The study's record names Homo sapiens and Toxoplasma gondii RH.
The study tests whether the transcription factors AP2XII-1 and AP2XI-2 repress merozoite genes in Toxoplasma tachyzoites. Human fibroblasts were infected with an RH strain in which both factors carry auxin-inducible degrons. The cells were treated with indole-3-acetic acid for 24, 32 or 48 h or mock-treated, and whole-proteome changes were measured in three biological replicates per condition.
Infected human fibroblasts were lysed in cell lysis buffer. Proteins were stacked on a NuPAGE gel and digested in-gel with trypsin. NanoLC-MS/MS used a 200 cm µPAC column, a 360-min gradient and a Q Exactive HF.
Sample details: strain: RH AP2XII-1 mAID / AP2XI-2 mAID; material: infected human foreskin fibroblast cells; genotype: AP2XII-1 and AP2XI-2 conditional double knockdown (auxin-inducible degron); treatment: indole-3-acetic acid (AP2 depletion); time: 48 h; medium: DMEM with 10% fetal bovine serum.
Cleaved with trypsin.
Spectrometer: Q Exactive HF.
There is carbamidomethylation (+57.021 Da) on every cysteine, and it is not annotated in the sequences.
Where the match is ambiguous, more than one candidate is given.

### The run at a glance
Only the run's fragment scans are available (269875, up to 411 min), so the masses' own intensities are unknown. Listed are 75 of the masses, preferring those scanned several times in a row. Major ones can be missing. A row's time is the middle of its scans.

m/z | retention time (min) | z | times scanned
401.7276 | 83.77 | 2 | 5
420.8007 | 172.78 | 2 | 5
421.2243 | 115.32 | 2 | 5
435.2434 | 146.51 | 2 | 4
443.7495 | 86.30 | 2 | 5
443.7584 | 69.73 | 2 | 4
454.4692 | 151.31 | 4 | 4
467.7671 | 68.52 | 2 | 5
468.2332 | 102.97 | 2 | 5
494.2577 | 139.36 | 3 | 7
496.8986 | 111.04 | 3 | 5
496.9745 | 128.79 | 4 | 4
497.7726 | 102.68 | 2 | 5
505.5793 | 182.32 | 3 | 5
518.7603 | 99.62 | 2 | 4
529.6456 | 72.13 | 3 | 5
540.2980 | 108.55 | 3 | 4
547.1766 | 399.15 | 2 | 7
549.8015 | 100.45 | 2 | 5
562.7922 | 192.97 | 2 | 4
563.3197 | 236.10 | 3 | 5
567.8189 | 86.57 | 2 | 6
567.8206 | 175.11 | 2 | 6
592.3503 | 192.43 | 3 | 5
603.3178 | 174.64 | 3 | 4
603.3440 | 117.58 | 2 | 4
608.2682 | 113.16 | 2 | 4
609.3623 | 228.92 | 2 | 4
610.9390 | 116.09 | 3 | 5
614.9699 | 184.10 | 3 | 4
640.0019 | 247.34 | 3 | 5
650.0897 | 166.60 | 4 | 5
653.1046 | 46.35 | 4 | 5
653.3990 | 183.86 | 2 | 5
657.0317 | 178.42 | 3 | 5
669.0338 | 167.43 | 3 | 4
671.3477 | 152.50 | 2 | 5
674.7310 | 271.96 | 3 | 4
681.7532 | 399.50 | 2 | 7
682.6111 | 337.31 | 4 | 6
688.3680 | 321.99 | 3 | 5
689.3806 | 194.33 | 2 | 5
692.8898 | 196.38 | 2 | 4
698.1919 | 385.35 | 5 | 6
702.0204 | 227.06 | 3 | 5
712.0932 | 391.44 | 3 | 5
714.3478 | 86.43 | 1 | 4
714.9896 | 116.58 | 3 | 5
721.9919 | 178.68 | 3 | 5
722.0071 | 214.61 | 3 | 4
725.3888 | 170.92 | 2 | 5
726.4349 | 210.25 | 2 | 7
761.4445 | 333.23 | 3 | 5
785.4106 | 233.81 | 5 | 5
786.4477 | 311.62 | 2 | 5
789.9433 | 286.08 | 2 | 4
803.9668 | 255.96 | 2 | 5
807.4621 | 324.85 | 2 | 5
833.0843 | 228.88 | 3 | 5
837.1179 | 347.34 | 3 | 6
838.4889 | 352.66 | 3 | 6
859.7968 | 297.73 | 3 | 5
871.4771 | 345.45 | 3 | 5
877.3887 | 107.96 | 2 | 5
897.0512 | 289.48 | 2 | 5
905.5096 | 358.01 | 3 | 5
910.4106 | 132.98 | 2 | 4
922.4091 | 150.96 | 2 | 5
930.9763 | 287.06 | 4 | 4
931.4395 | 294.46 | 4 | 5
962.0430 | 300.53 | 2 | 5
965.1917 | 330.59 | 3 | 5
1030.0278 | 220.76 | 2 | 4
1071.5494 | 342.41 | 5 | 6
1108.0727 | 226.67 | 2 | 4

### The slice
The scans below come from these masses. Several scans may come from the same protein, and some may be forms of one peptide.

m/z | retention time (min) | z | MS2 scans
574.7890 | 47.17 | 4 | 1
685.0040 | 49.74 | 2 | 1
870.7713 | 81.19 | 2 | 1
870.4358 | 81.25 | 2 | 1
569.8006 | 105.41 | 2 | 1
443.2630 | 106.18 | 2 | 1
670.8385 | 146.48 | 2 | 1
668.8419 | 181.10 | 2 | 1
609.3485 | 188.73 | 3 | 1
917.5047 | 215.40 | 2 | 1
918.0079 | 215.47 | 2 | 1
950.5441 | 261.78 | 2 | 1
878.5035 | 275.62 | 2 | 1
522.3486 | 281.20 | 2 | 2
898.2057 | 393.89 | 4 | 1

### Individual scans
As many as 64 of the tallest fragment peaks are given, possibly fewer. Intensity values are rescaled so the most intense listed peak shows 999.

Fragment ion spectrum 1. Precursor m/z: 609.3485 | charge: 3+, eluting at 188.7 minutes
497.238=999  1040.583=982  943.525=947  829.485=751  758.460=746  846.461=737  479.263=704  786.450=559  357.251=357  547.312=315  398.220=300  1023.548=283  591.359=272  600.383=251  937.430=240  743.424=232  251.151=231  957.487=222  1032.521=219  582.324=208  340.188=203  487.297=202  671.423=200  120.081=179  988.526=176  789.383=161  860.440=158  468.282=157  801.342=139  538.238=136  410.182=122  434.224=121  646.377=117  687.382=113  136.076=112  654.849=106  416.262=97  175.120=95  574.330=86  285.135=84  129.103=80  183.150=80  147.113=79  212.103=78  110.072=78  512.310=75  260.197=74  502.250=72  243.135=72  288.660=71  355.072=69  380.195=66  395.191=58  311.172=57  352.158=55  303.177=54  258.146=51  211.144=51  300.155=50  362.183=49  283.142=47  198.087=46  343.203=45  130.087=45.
Putative peptide: HLEVPPLPNASALALGAR, probability 99%
From: Vacuolar sorting protein 9 (Vps9) domain-containing protein (BN1205_025370, B6KJB2, Toxoplasma gondii)
Identified fragments: imm(H) = 110.072 | y1 = 175.120 | internal PL-28 = 183.150 | internal PL = 211.144 | internal PN = 212.103 | internal LE = 243.135 | b2 = 251.151 | internal PNA = 283.142 | b5^2 = 288.660 | y3 = 303.177 | b3-18 = 362.183 | b3 = 380.195 | y4 = 416.262 | b4 = 479.263 | y5 = 487.297 | y6 = 600.383 | y7 = 671.423 | y8 = 758.460 | b7 = 786.450 | y9 = 829.485 | y10 = 943.525 | y11-17 = 1023.548 | y11 = 1040.583

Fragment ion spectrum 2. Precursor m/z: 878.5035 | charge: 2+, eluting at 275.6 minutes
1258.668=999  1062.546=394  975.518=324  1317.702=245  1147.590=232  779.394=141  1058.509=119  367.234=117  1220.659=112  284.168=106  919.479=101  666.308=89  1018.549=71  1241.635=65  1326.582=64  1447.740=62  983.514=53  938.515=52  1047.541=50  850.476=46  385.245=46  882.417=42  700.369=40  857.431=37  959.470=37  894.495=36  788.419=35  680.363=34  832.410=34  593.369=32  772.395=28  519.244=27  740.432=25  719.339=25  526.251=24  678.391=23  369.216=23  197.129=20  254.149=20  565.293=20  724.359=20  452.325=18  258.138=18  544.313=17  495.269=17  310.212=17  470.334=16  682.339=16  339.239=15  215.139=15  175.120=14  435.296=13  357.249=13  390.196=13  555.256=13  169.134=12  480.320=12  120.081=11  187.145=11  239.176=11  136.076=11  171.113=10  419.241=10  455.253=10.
Putative peptide: GLLTLPVSPVLFQDEK, probability 99%
From: Vacuolar sorting protein 9 (Vps9) domain-containing protein (BN1205_025370, B6KJB2, Toxoplasma gondii)
Identified fragments: imm(F) = 120.081 | internal PV-28 = 169.134 | b2 = 171.113 | internal PV = 197.129 | internal LPV = 310.212 | a4 = 357.249 | b4-18 = 367.234 | b4 = 385.245 | b5-18 = 480.320 | y4 = 519.244 | internal PVSPVL = 593.369 | y5 = 666.308 | internal PVLFQD = 700.369 | y6 = 779.394 | y8 = 975.518 | y9 = 1062.546 | y11-17 = 1241.635 | y11 = 1258.668
Probably mixed in: TLPEGIEVMQLWSVR (2+), giving y1 = 175.120 | b2 = 215.139 | y7 = 919.479 | y8 = 1018.549 | y9 = 1147.590 | y11 = 1317.702

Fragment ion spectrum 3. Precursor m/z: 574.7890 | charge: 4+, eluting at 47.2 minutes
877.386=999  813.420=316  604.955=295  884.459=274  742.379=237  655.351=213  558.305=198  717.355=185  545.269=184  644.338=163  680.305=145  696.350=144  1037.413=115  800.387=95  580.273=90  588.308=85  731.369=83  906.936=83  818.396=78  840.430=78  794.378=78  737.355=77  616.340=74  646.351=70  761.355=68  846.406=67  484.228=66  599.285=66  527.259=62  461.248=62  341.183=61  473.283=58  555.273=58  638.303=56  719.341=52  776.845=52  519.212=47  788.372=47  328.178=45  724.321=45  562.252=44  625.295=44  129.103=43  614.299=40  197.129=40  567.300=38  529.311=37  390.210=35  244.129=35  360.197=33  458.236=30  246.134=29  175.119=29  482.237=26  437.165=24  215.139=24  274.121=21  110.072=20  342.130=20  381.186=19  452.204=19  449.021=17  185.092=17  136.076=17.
Putative peptide: SRDVSVSSSPSVSHAASPPAGASR, probability 99%
From: Vacuolar sorting protein 9 (Vps9) domain-containing protein (BN1205_025370, B6KJB2, Toxoplasma gondii)
Identified fragments: imm(H) = 110.072 | y1 = 175.119 | internal SP = 185.092 | y7^2 = 328.178 | y11^3 = 341.183 | y4 = 390.210 | b4 = 458.236 | y5 = 461.248 | b5-18 = 527.259 | b5 = 545.269 | y6 = 558.305 | b18^3 = 580.273 | a6 = 616.340 | b13^2 = 638.303 | b6 = 644.338 | y7 = 655.351 | y15^2 = 696.350 | b7 = 731.369 | y8 = 742.379 | b8-18 = 800.387 | y9 = 813.420 | b8 = 818.396 | y10 = 884.459

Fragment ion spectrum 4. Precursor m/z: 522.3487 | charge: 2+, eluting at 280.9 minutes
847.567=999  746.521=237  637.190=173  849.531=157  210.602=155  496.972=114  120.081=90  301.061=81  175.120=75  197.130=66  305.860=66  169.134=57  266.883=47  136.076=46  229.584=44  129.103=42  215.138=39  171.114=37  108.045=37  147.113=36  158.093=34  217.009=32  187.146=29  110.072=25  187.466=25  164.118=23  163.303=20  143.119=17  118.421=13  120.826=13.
Putative peptide: VPTLLFLLK, probability 85%
From: ATP-dependent RNA helicase, putative (BN1205_039840, A0A125YFB0, Toxoplasma gondii)
Identified fragments: imm(F) = 120.081 | y1-18 = 129.103 | y1 = 147.113 | a2 = 169.134 | internal TL-28 = 187.146 | b2 = 197.130 | internal TL = 215.138 | y6 = 746.521 | y7 = 847.567

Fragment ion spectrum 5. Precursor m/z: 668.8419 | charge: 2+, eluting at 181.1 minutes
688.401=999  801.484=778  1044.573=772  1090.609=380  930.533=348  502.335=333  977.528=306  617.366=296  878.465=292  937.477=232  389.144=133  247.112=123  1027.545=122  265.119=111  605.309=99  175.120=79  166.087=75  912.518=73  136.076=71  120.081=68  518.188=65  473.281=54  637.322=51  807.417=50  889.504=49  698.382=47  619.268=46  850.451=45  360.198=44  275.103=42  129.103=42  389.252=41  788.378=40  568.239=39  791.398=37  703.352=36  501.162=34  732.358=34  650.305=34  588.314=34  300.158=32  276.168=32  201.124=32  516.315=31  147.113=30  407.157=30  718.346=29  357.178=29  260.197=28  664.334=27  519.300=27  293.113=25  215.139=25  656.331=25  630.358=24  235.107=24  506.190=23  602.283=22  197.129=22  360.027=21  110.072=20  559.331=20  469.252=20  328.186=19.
Putative peptide: EYNELADLLTR, probability 99%
From: Vacuolar sorting protein 9 (Vps9) domain-containing protein (BN1205_025370, B6KJB2, Toxoplasma gondii)
Identified fragments: imm(Y) = 136.076 | y1 = 175.120 | internal LT-18 = 197.129 | internal LT = 215.139 | a2 = 265.119 | b2-18 = 275.103 | y2 = 276.168 | b2 = 293.113 | internal LAD = 300.158 | internal NEL = 357.178 | b3-18 = 389.144 | y3 = 389.252 | b3 = 407.157 | y4 = 502.335 | b4-18 = 518.188 | y5 = 617.366 | y6 = 688.401 | y7 = 801.484 | y8-18 = 912.518 | y8 = 930.533 | y9-17 = 1027.545 | y9 = 1044.573

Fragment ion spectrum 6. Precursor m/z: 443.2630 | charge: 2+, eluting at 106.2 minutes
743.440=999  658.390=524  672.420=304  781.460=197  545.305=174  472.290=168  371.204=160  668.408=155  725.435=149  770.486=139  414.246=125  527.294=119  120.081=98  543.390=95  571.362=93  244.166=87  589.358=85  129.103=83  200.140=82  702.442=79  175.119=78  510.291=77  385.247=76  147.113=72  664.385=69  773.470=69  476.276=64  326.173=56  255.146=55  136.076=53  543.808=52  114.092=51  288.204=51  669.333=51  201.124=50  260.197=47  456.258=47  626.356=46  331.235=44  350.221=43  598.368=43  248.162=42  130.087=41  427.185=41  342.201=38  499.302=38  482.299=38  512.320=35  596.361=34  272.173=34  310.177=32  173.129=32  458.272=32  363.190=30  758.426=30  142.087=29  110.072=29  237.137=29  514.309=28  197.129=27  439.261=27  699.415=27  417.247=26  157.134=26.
Putative peptide: NLLQELR, probability 98%
From: ATP-dependent RNA helicase, putative (BN1205_039840, A0A125YFB0, Toxoplasma gondii)
Identified fragments: y1 = 175.119 | a2 = 200.140 | y2 = 288.204 | y3 = 417.247 | y4-18 = 527.294 | y4 = 545.305 | y5 = 658.390

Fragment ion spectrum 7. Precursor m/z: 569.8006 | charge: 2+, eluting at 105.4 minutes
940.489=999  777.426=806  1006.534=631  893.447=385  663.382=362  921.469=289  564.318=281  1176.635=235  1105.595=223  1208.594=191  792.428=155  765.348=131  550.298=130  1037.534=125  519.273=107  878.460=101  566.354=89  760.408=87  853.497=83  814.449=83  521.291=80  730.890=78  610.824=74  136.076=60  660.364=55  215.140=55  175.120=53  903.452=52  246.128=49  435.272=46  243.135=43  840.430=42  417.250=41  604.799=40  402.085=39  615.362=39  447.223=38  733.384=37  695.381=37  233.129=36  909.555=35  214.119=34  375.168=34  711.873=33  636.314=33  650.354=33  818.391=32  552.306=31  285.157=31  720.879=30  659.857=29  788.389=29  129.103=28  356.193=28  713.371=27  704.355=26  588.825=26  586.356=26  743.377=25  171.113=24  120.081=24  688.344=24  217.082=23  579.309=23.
Putative peptide: TPYNVFLER, probability 99%
From: Vacuolar sorting protein 9 (Vps9) domain-containing protein (BN1205_025370, B6KJB2, Toxoplasma gondii)
Identified fragments: imm(F) = 120.081 | imm(Y) = 136.076 | a2 = 171.113 | y1 = 175.120 | internal NV = 214.119 | internal LE-28 = 215.140 | internal LE = 243.135 | internal PYN = 375.168 | y3 = 417.250 | y8^2 = 519.273 | y4 = 564.318 | y5 = 663.382 | y6-17 = 760.408 | y6 = 777.426 | y7 = 940.489 | y8 = 1037.534

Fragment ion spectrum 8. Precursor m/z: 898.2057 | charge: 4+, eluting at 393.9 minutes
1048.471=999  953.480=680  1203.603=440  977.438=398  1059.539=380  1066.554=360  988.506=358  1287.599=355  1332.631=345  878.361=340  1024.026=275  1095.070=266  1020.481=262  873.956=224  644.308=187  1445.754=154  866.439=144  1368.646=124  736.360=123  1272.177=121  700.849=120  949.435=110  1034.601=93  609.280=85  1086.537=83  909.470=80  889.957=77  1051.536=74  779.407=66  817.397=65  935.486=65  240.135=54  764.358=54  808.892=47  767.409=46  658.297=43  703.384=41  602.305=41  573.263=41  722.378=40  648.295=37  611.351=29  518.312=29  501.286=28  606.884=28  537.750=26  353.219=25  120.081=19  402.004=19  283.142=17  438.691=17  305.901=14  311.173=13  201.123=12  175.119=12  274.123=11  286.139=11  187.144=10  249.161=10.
Putative peptide: SREEDFGGVAPAALAAAASALSTLEHLSSSSSPFVR picked at isotope +1, probability 99%
From: Vacuolar sorting protein 9 (Vps9) domain-containing protein (BN1205_025370, B6KJB2, Toxoplasma gondii)
Identified fragments: imm(F) = 120.081 | y1 = 175.119 | internal LS = 201.123 | internal APA = 240.135 | internal APAA = 311.173 | internal PAAL = 353.219 | y4-17 = 501.286 | y4 = 518.312 | b11^2 = 573.263 | y11^2 = 602.305 | b13^2 = 644.308 | b14^2 = 700.849 | b15^2 = 736.360 | y7 = 779.407 | y15-17^2 = 808.892 | y15^2 = 817.397 | y8 = 866.439 | y16^2 = 873.956 | b8 = 878.361 | y17^2 = 909.470 | a9 = 949.435 | y9 = 953.480 | b9 = 977.438 | y19^2 = 988.506 | a10 = 1020.481 | y20^2 = 1024.026 | b10 = 1048.471 | y21^2 = 1059.539 | y10 = 1066.554 | y22-17^2 = 1086.537 | y22^2 = 1095.070 | y11 = 1203.603 | b13 = 1287.599 | y12 = 1332.631 | y13 = 1445.754

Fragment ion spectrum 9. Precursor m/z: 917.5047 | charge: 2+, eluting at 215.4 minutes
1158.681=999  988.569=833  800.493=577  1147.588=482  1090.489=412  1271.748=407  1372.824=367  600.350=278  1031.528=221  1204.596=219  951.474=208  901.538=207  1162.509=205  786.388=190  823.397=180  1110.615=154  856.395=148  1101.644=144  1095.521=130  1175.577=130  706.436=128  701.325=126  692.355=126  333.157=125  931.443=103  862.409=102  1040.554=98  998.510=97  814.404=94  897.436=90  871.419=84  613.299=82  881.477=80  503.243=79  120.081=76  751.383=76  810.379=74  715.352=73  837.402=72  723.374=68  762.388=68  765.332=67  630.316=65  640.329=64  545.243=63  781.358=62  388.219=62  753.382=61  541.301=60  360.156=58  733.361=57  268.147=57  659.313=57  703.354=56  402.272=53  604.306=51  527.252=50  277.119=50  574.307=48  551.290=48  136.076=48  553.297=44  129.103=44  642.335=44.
Putative peptide: NAFETLGLSTPTSLAAIK, probability 99%
From: ATP-dependent RNA helicase, putative (BN1205_039840, A0A125YFB0, Toxoplasma gondii)
Identified fragments: imm(F) = 120.081 | y1-18 = 129.103 | internal FE = 277.119 | b3 = 333.157 | y4 = 402.272 | internal PTSLAA = 541.301 | b5-18 = 545.243 | b6-17 = 659.313 | b7-18 = 715.352 | b7 = 733.361 | y8 = 800.493 | y9 = 901.538 | y10 = 988.569 | y11 = 1101.644 | y12 = 1158.681 | y13 = 1271.748 | y14 = 1372.824

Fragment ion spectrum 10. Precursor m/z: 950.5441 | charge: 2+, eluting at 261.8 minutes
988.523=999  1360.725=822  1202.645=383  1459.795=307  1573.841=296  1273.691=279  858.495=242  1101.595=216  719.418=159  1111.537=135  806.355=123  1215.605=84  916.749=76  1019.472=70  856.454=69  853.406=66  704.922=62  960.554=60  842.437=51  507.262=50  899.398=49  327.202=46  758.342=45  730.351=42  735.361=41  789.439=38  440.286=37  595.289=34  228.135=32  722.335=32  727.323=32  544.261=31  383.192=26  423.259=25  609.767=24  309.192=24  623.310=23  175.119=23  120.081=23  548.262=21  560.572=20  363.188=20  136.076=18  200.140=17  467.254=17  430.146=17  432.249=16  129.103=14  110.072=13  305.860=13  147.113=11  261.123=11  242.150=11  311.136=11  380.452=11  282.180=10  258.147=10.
Putative peptide: QVVLVSATLPGDLVNFAR picked at isotope +1, probability 99%
From: ATP-dependent RNA helicase, putative (BN1205_039840, A0A125YFB0, Toxoplasma gondii)
Identified fragments: imm(F) = 120.081 | y1 = 175.119 | a2 = 200.140 | b2 = 228.135 | internal VSA = 258.147 | b3-18 = 309.192 | b3 = 327.202 | internal LPGD = 383.192 | b4-17 = 423.259 | b4 = 440.286 | y4 = 507.262 | y6 = 719.418 | y9 = 988.523 | y10 = 1101.595 | y11 = 1202.645 | y12 = 1273.691 | y13 = 1360.725 | y14 = 1459.795

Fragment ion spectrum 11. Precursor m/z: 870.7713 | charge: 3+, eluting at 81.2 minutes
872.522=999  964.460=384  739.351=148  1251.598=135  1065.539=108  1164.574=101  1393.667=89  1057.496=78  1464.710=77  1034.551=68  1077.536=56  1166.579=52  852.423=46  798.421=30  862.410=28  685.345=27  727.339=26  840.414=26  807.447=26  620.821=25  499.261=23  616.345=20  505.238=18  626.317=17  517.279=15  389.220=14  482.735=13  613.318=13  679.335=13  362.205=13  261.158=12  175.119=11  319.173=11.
Putative peptide: FLQQVQQNSAAAASSLPQPHADSGR picked at isotope +2, probability 95%
From: Vacuolar sorting protein 9 (Vps9) domain-containing protein (BN1205_025370, B6KJB2, Toxoplasma gondii)
Identified fragments: y1 = 175.119 | b2 = 261.158 | y3 = 319.173 | b3 = 389.220 | y9^2 = 482.735 | b4-18 = 499.261 | y5 = 505.238 | b4 = 517.279 | b5 = 616.345 | y12^2 = 626.317 | y7 = 739.351 | y9 = 964.460 | y10 = 1077.536 | y11 = 1164.574 | y12 = 1251.598 | y14 = 1393.667 | y15 = 1464.710

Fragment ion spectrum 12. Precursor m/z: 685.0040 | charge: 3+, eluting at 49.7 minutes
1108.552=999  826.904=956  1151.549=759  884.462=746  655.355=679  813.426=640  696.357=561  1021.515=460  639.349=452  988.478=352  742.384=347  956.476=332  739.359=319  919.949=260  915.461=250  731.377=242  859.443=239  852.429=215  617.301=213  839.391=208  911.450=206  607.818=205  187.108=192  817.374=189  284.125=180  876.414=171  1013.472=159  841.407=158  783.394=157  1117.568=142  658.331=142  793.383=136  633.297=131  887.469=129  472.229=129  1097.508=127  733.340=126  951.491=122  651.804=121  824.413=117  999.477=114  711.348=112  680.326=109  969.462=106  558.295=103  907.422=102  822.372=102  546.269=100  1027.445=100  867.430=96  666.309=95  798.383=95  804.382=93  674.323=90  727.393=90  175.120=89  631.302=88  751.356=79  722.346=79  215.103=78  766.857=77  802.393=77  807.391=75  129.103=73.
Relative to scan 3, the neutral mass is about 243.14 Da lighter. Recurring here: scan 3's y1, y6, y7, y8, y9, y10 and y15^2. Moved by the same mass: scan 3's b4 to 215.103 (b2 here).
Putative peptide: DVSVSSSPSVSHAASPPAGASR, probability 99%
From: Vacuolar sorting protein 9 (Vps9) domain-containing protein (BN1205_025370, B6KJB2, Toxoplasma gondii)
Identified fragments: y1 = 175.120 | a2 = 187.108 | b2 = 215.103 | b3-18 = 284.125 | y12-17^2 = 546.269 | y6 = 558.295 | y7 = 655.355 | y15^2 = 696.357 | b16-18^2 = 739.359 | y8 = 742.384 | y17^2 = 783.394 | y9 = 813.426 | y18^2 = 826.904 | y10-17 = 867.430 | y10 = 884.462 | y20-17^2 = 911.450 | y20^2 = 919.949 | y11 = 1021.515 | y12 = 1108.552 | b12-18 = 1151.549

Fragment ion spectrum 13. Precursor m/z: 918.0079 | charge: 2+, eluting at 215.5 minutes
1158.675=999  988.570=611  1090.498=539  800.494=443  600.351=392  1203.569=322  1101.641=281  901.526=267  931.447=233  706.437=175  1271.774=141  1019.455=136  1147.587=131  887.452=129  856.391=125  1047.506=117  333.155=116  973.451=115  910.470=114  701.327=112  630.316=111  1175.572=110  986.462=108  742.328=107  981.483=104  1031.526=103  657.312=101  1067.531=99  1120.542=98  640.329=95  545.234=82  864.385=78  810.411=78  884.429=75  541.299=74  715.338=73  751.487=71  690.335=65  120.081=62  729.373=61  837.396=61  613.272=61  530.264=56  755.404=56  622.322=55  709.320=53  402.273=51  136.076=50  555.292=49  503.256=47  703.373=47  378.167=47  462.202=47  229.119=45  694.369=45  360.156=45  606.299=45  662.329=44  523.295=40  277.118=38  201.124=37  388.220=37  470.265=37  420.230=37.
Putative peptide: NAFETLGLSTPTSLAAIK picked at isotope +1, probability 99%
From: ATP-dependent RNA helicase, putative (BN1205_039840, A0A125YFB0, Toxoplasma gondii)
Identified fragments: imm(F) = 120.081 | b3 = 333.155 | internal FET-18 = 360.156 | internal FET = 378.167 | y4 = 402.273 | b4 = 462.202 | internal PTSLA = 470.265 | internal PTSLAA = 541.299 | b5-18 = 545.234 | b7-18 = 715.338 | y8 = 800.494 | y9 = 901.526 | y10 = 988.570 | y11 = 1101.641 | y12 = 1158.675 | y13 = 1271.774

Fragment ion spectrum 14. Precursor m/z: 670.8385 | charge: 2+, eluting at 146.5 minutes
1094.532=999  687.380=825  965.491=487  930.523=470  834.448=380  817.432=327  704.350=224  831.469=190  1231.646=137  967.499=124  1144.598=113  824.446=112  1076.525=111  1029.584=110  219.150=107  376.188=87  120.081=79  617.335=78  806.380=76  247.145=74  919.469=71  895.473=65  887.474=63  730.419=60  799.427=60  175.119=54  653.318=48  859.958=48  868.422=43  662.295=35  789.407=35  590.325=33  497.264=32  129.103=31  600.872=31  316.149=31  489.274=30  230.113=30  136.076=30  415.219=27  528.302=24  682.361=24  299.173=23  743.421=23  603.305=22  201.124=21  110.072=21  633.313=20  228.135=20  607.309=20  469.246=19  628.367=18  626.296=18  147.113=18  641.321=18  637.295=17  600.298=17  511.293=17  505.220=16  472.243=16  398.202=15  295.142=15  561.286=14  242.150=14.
Putative peptide: FVEMFPTNLSR, probability 99%
From: Vacuolar sorting protein 9 (Vps9) domain-containing protein (BN1205_025370, B6KJB2, Toxoplasma gondii)
Identified fragments: imm(F) = 120.081 | y1 = 175.119 | internal LS = 201.124 | a2 = 219.150 | internal NL = 228.135 | b2 = 247.145 | b3 = 376.188 | y4 = 489.274 | y5 = 590.325 | y6 = 687.380 | y7 = 834.448 | y8 = 965.491 | y9-18 = 1076.525 | y9 = 1094.532

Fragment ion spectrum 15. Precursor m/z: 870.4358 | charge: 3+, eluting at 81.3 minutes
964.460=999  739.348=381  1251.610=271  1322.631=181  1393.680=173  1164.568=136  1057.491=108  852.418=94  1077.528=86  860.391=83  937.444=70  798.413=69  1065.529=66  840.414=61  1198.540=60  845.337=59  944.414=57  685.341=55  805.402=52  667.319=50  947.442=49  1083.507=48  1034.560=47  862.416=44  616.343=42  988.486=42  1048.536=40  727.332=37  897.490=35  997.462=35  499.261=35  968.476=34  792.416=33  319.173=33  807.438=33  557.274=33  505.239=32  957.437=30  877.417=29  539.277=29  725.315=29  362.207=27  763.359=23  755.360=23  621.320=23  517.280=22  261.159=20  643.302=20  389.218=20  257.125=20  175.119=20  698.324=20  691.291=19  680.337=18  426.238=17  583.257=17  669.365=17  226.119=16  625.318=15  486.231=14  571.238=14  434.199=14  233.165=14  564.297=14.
Putative peptide: FLQQVQQNSAAAASSLPQPHADSGR picked at isotope +1, probability 65%; or FLQQVQQN[Deamidated]SAAAASSLPQPHADSGR, probability 20%; or FLQQVQQ[Deamidated]NSAAAASSLPQPHADSGR, probability 5%; or FLQQVQ[Deamidated]QNSAAAASSLPQPHADSGR, probability 5%
The 1 Da shift has two readings: isotope or deamidation.
From: Vacuolar sorting protein 9 (Vps9) domain-containing protein (BN1205_025370, B6KJB2, Toxoplasma gondii)
Identified fragments, assuming the first: y1 = 175.119 | internal PQ = 226.119 | a2 = 233.165 | internal QQ = 257.125 | b2 = 261.159 | y3 = 319.173 | b3 = 389.218 | y4 = 434.199 | b4-18 = 499.261 | y5 = 505.239 | b4 = 517.280 | y10^2 = 539.277 | b5 = 616.343 | y7 = 739.348 | y18-17^2 = 860.391 | y9-17 = 947.442 | y9 = 964.460 | b8-18 = 968.476 | y10 = 1077.528 | y11 = 1164.568 | y12 = 1251.610 | y13 = 1322.631 | y14 = 1393.680

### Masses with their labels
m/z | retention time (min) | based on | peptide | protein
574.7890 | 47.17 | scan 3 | SRDVSVSSSPSVSHAASPPAGASR | Vacuolar sorting protein 9 (Vps9) domain-containing protein (B6KJB2)
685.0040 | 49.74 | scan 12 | DVSVSSSPSVSHAASPPAGASR | Vacuolar sorting protein 9 (Vps9) domain-containing protein (B6KJB2)
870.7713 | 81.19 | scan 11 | FLQQVQQNSAAAASSLPQPHADSGR picked at isotope +2 | Vacuolar sorting protein 9 (Vps9) domain-containing protein (B6KJB2)
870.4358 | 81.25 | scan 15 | FLQQVQQNSAAAASSLPQPHADSGR picked at isotope +1 (uncertain) | Vacuolar sorting protein 9 (Vps9) domain-containing protein (B6KJB2)
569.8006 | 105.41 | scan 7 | TPYNVFLER | Vacuolar sorting protein 9 (Vps9) domain-containing protein (B6KJB2)
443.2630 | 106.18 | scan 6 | NLLQELR | ATP-dependent RNA helicase, putative (A0A125YFB0)
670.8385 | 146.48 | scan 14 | FVEMFPTNLSR | Vacuolar sorting protein 9 (Vps9) domain-containing protein (B6KJB2)
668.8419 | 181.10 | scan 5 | EYNELADLLTR | Vacuolar sorting protein 9 (Vps9) domain-containing protein (B6KJB2)
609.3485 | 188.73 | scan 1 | HLEVPPLPNASALALGAR | Vacuolar sorting protein 9 (Vps9) domain-containing protein (B6KJB2)
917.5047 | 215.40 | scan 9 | NAFETLGLSTPTSLAAIK | ATP-dependent RNA helicase, putative (A0A125YFB0)
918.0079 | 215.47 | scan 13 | NAFETLGLSTPTSLAAIK picked at isotope +1 | ATP-dependent RNA helicase, putative (A0A125YFB0)
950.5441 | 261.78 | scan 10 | QVVLVSATLPGDLVNFAR picked at isotope +1 | ATP-dependent RNA helicase, putative (A0A125YFB0)
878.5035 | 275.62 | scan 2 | GLLTLPVSPVLFQDEK | Vacuolar sorting protein 9 (Vps9) domain-containing protein (B6KJB2)
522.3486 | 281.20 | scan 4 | VPTLLFLLK | ATP-dependent RNA helicase, putative (A0A125YFB0)
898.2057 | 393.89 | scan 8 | SREEDFGGVAPAALAAAASALSTLEHLSSSSSPFVR picked at isotope +1 | Vacuolar sorting protein 9 (Vps9) domain-containing protein (B6KJB2)

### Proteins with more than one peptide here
- Scans 1, 2, 3, 5, 7, 8, 11, 12, 14 and 15: 9 peptides of Vacuolar sorting protein 9 (Vps9) domain-containing protein (BN1205_025370, B6KJB2, Toxoplasma gondii). These scans cover residues 408-423, 614-638, 658-681, 871-879, 895-905, 985-1002, 1216-1251 and 1296-1306 of its 1326 residues.
- Scans 4, 6, 9, 10 and 13: 4 peptides of ATP-dependent RNA helicase, putative (BN1205_039840, A0A125YFB0, Toxoplasma gondii). These scans cover residues 24-41, 202-219, 253-261 and 590-596 of its 1043 residues.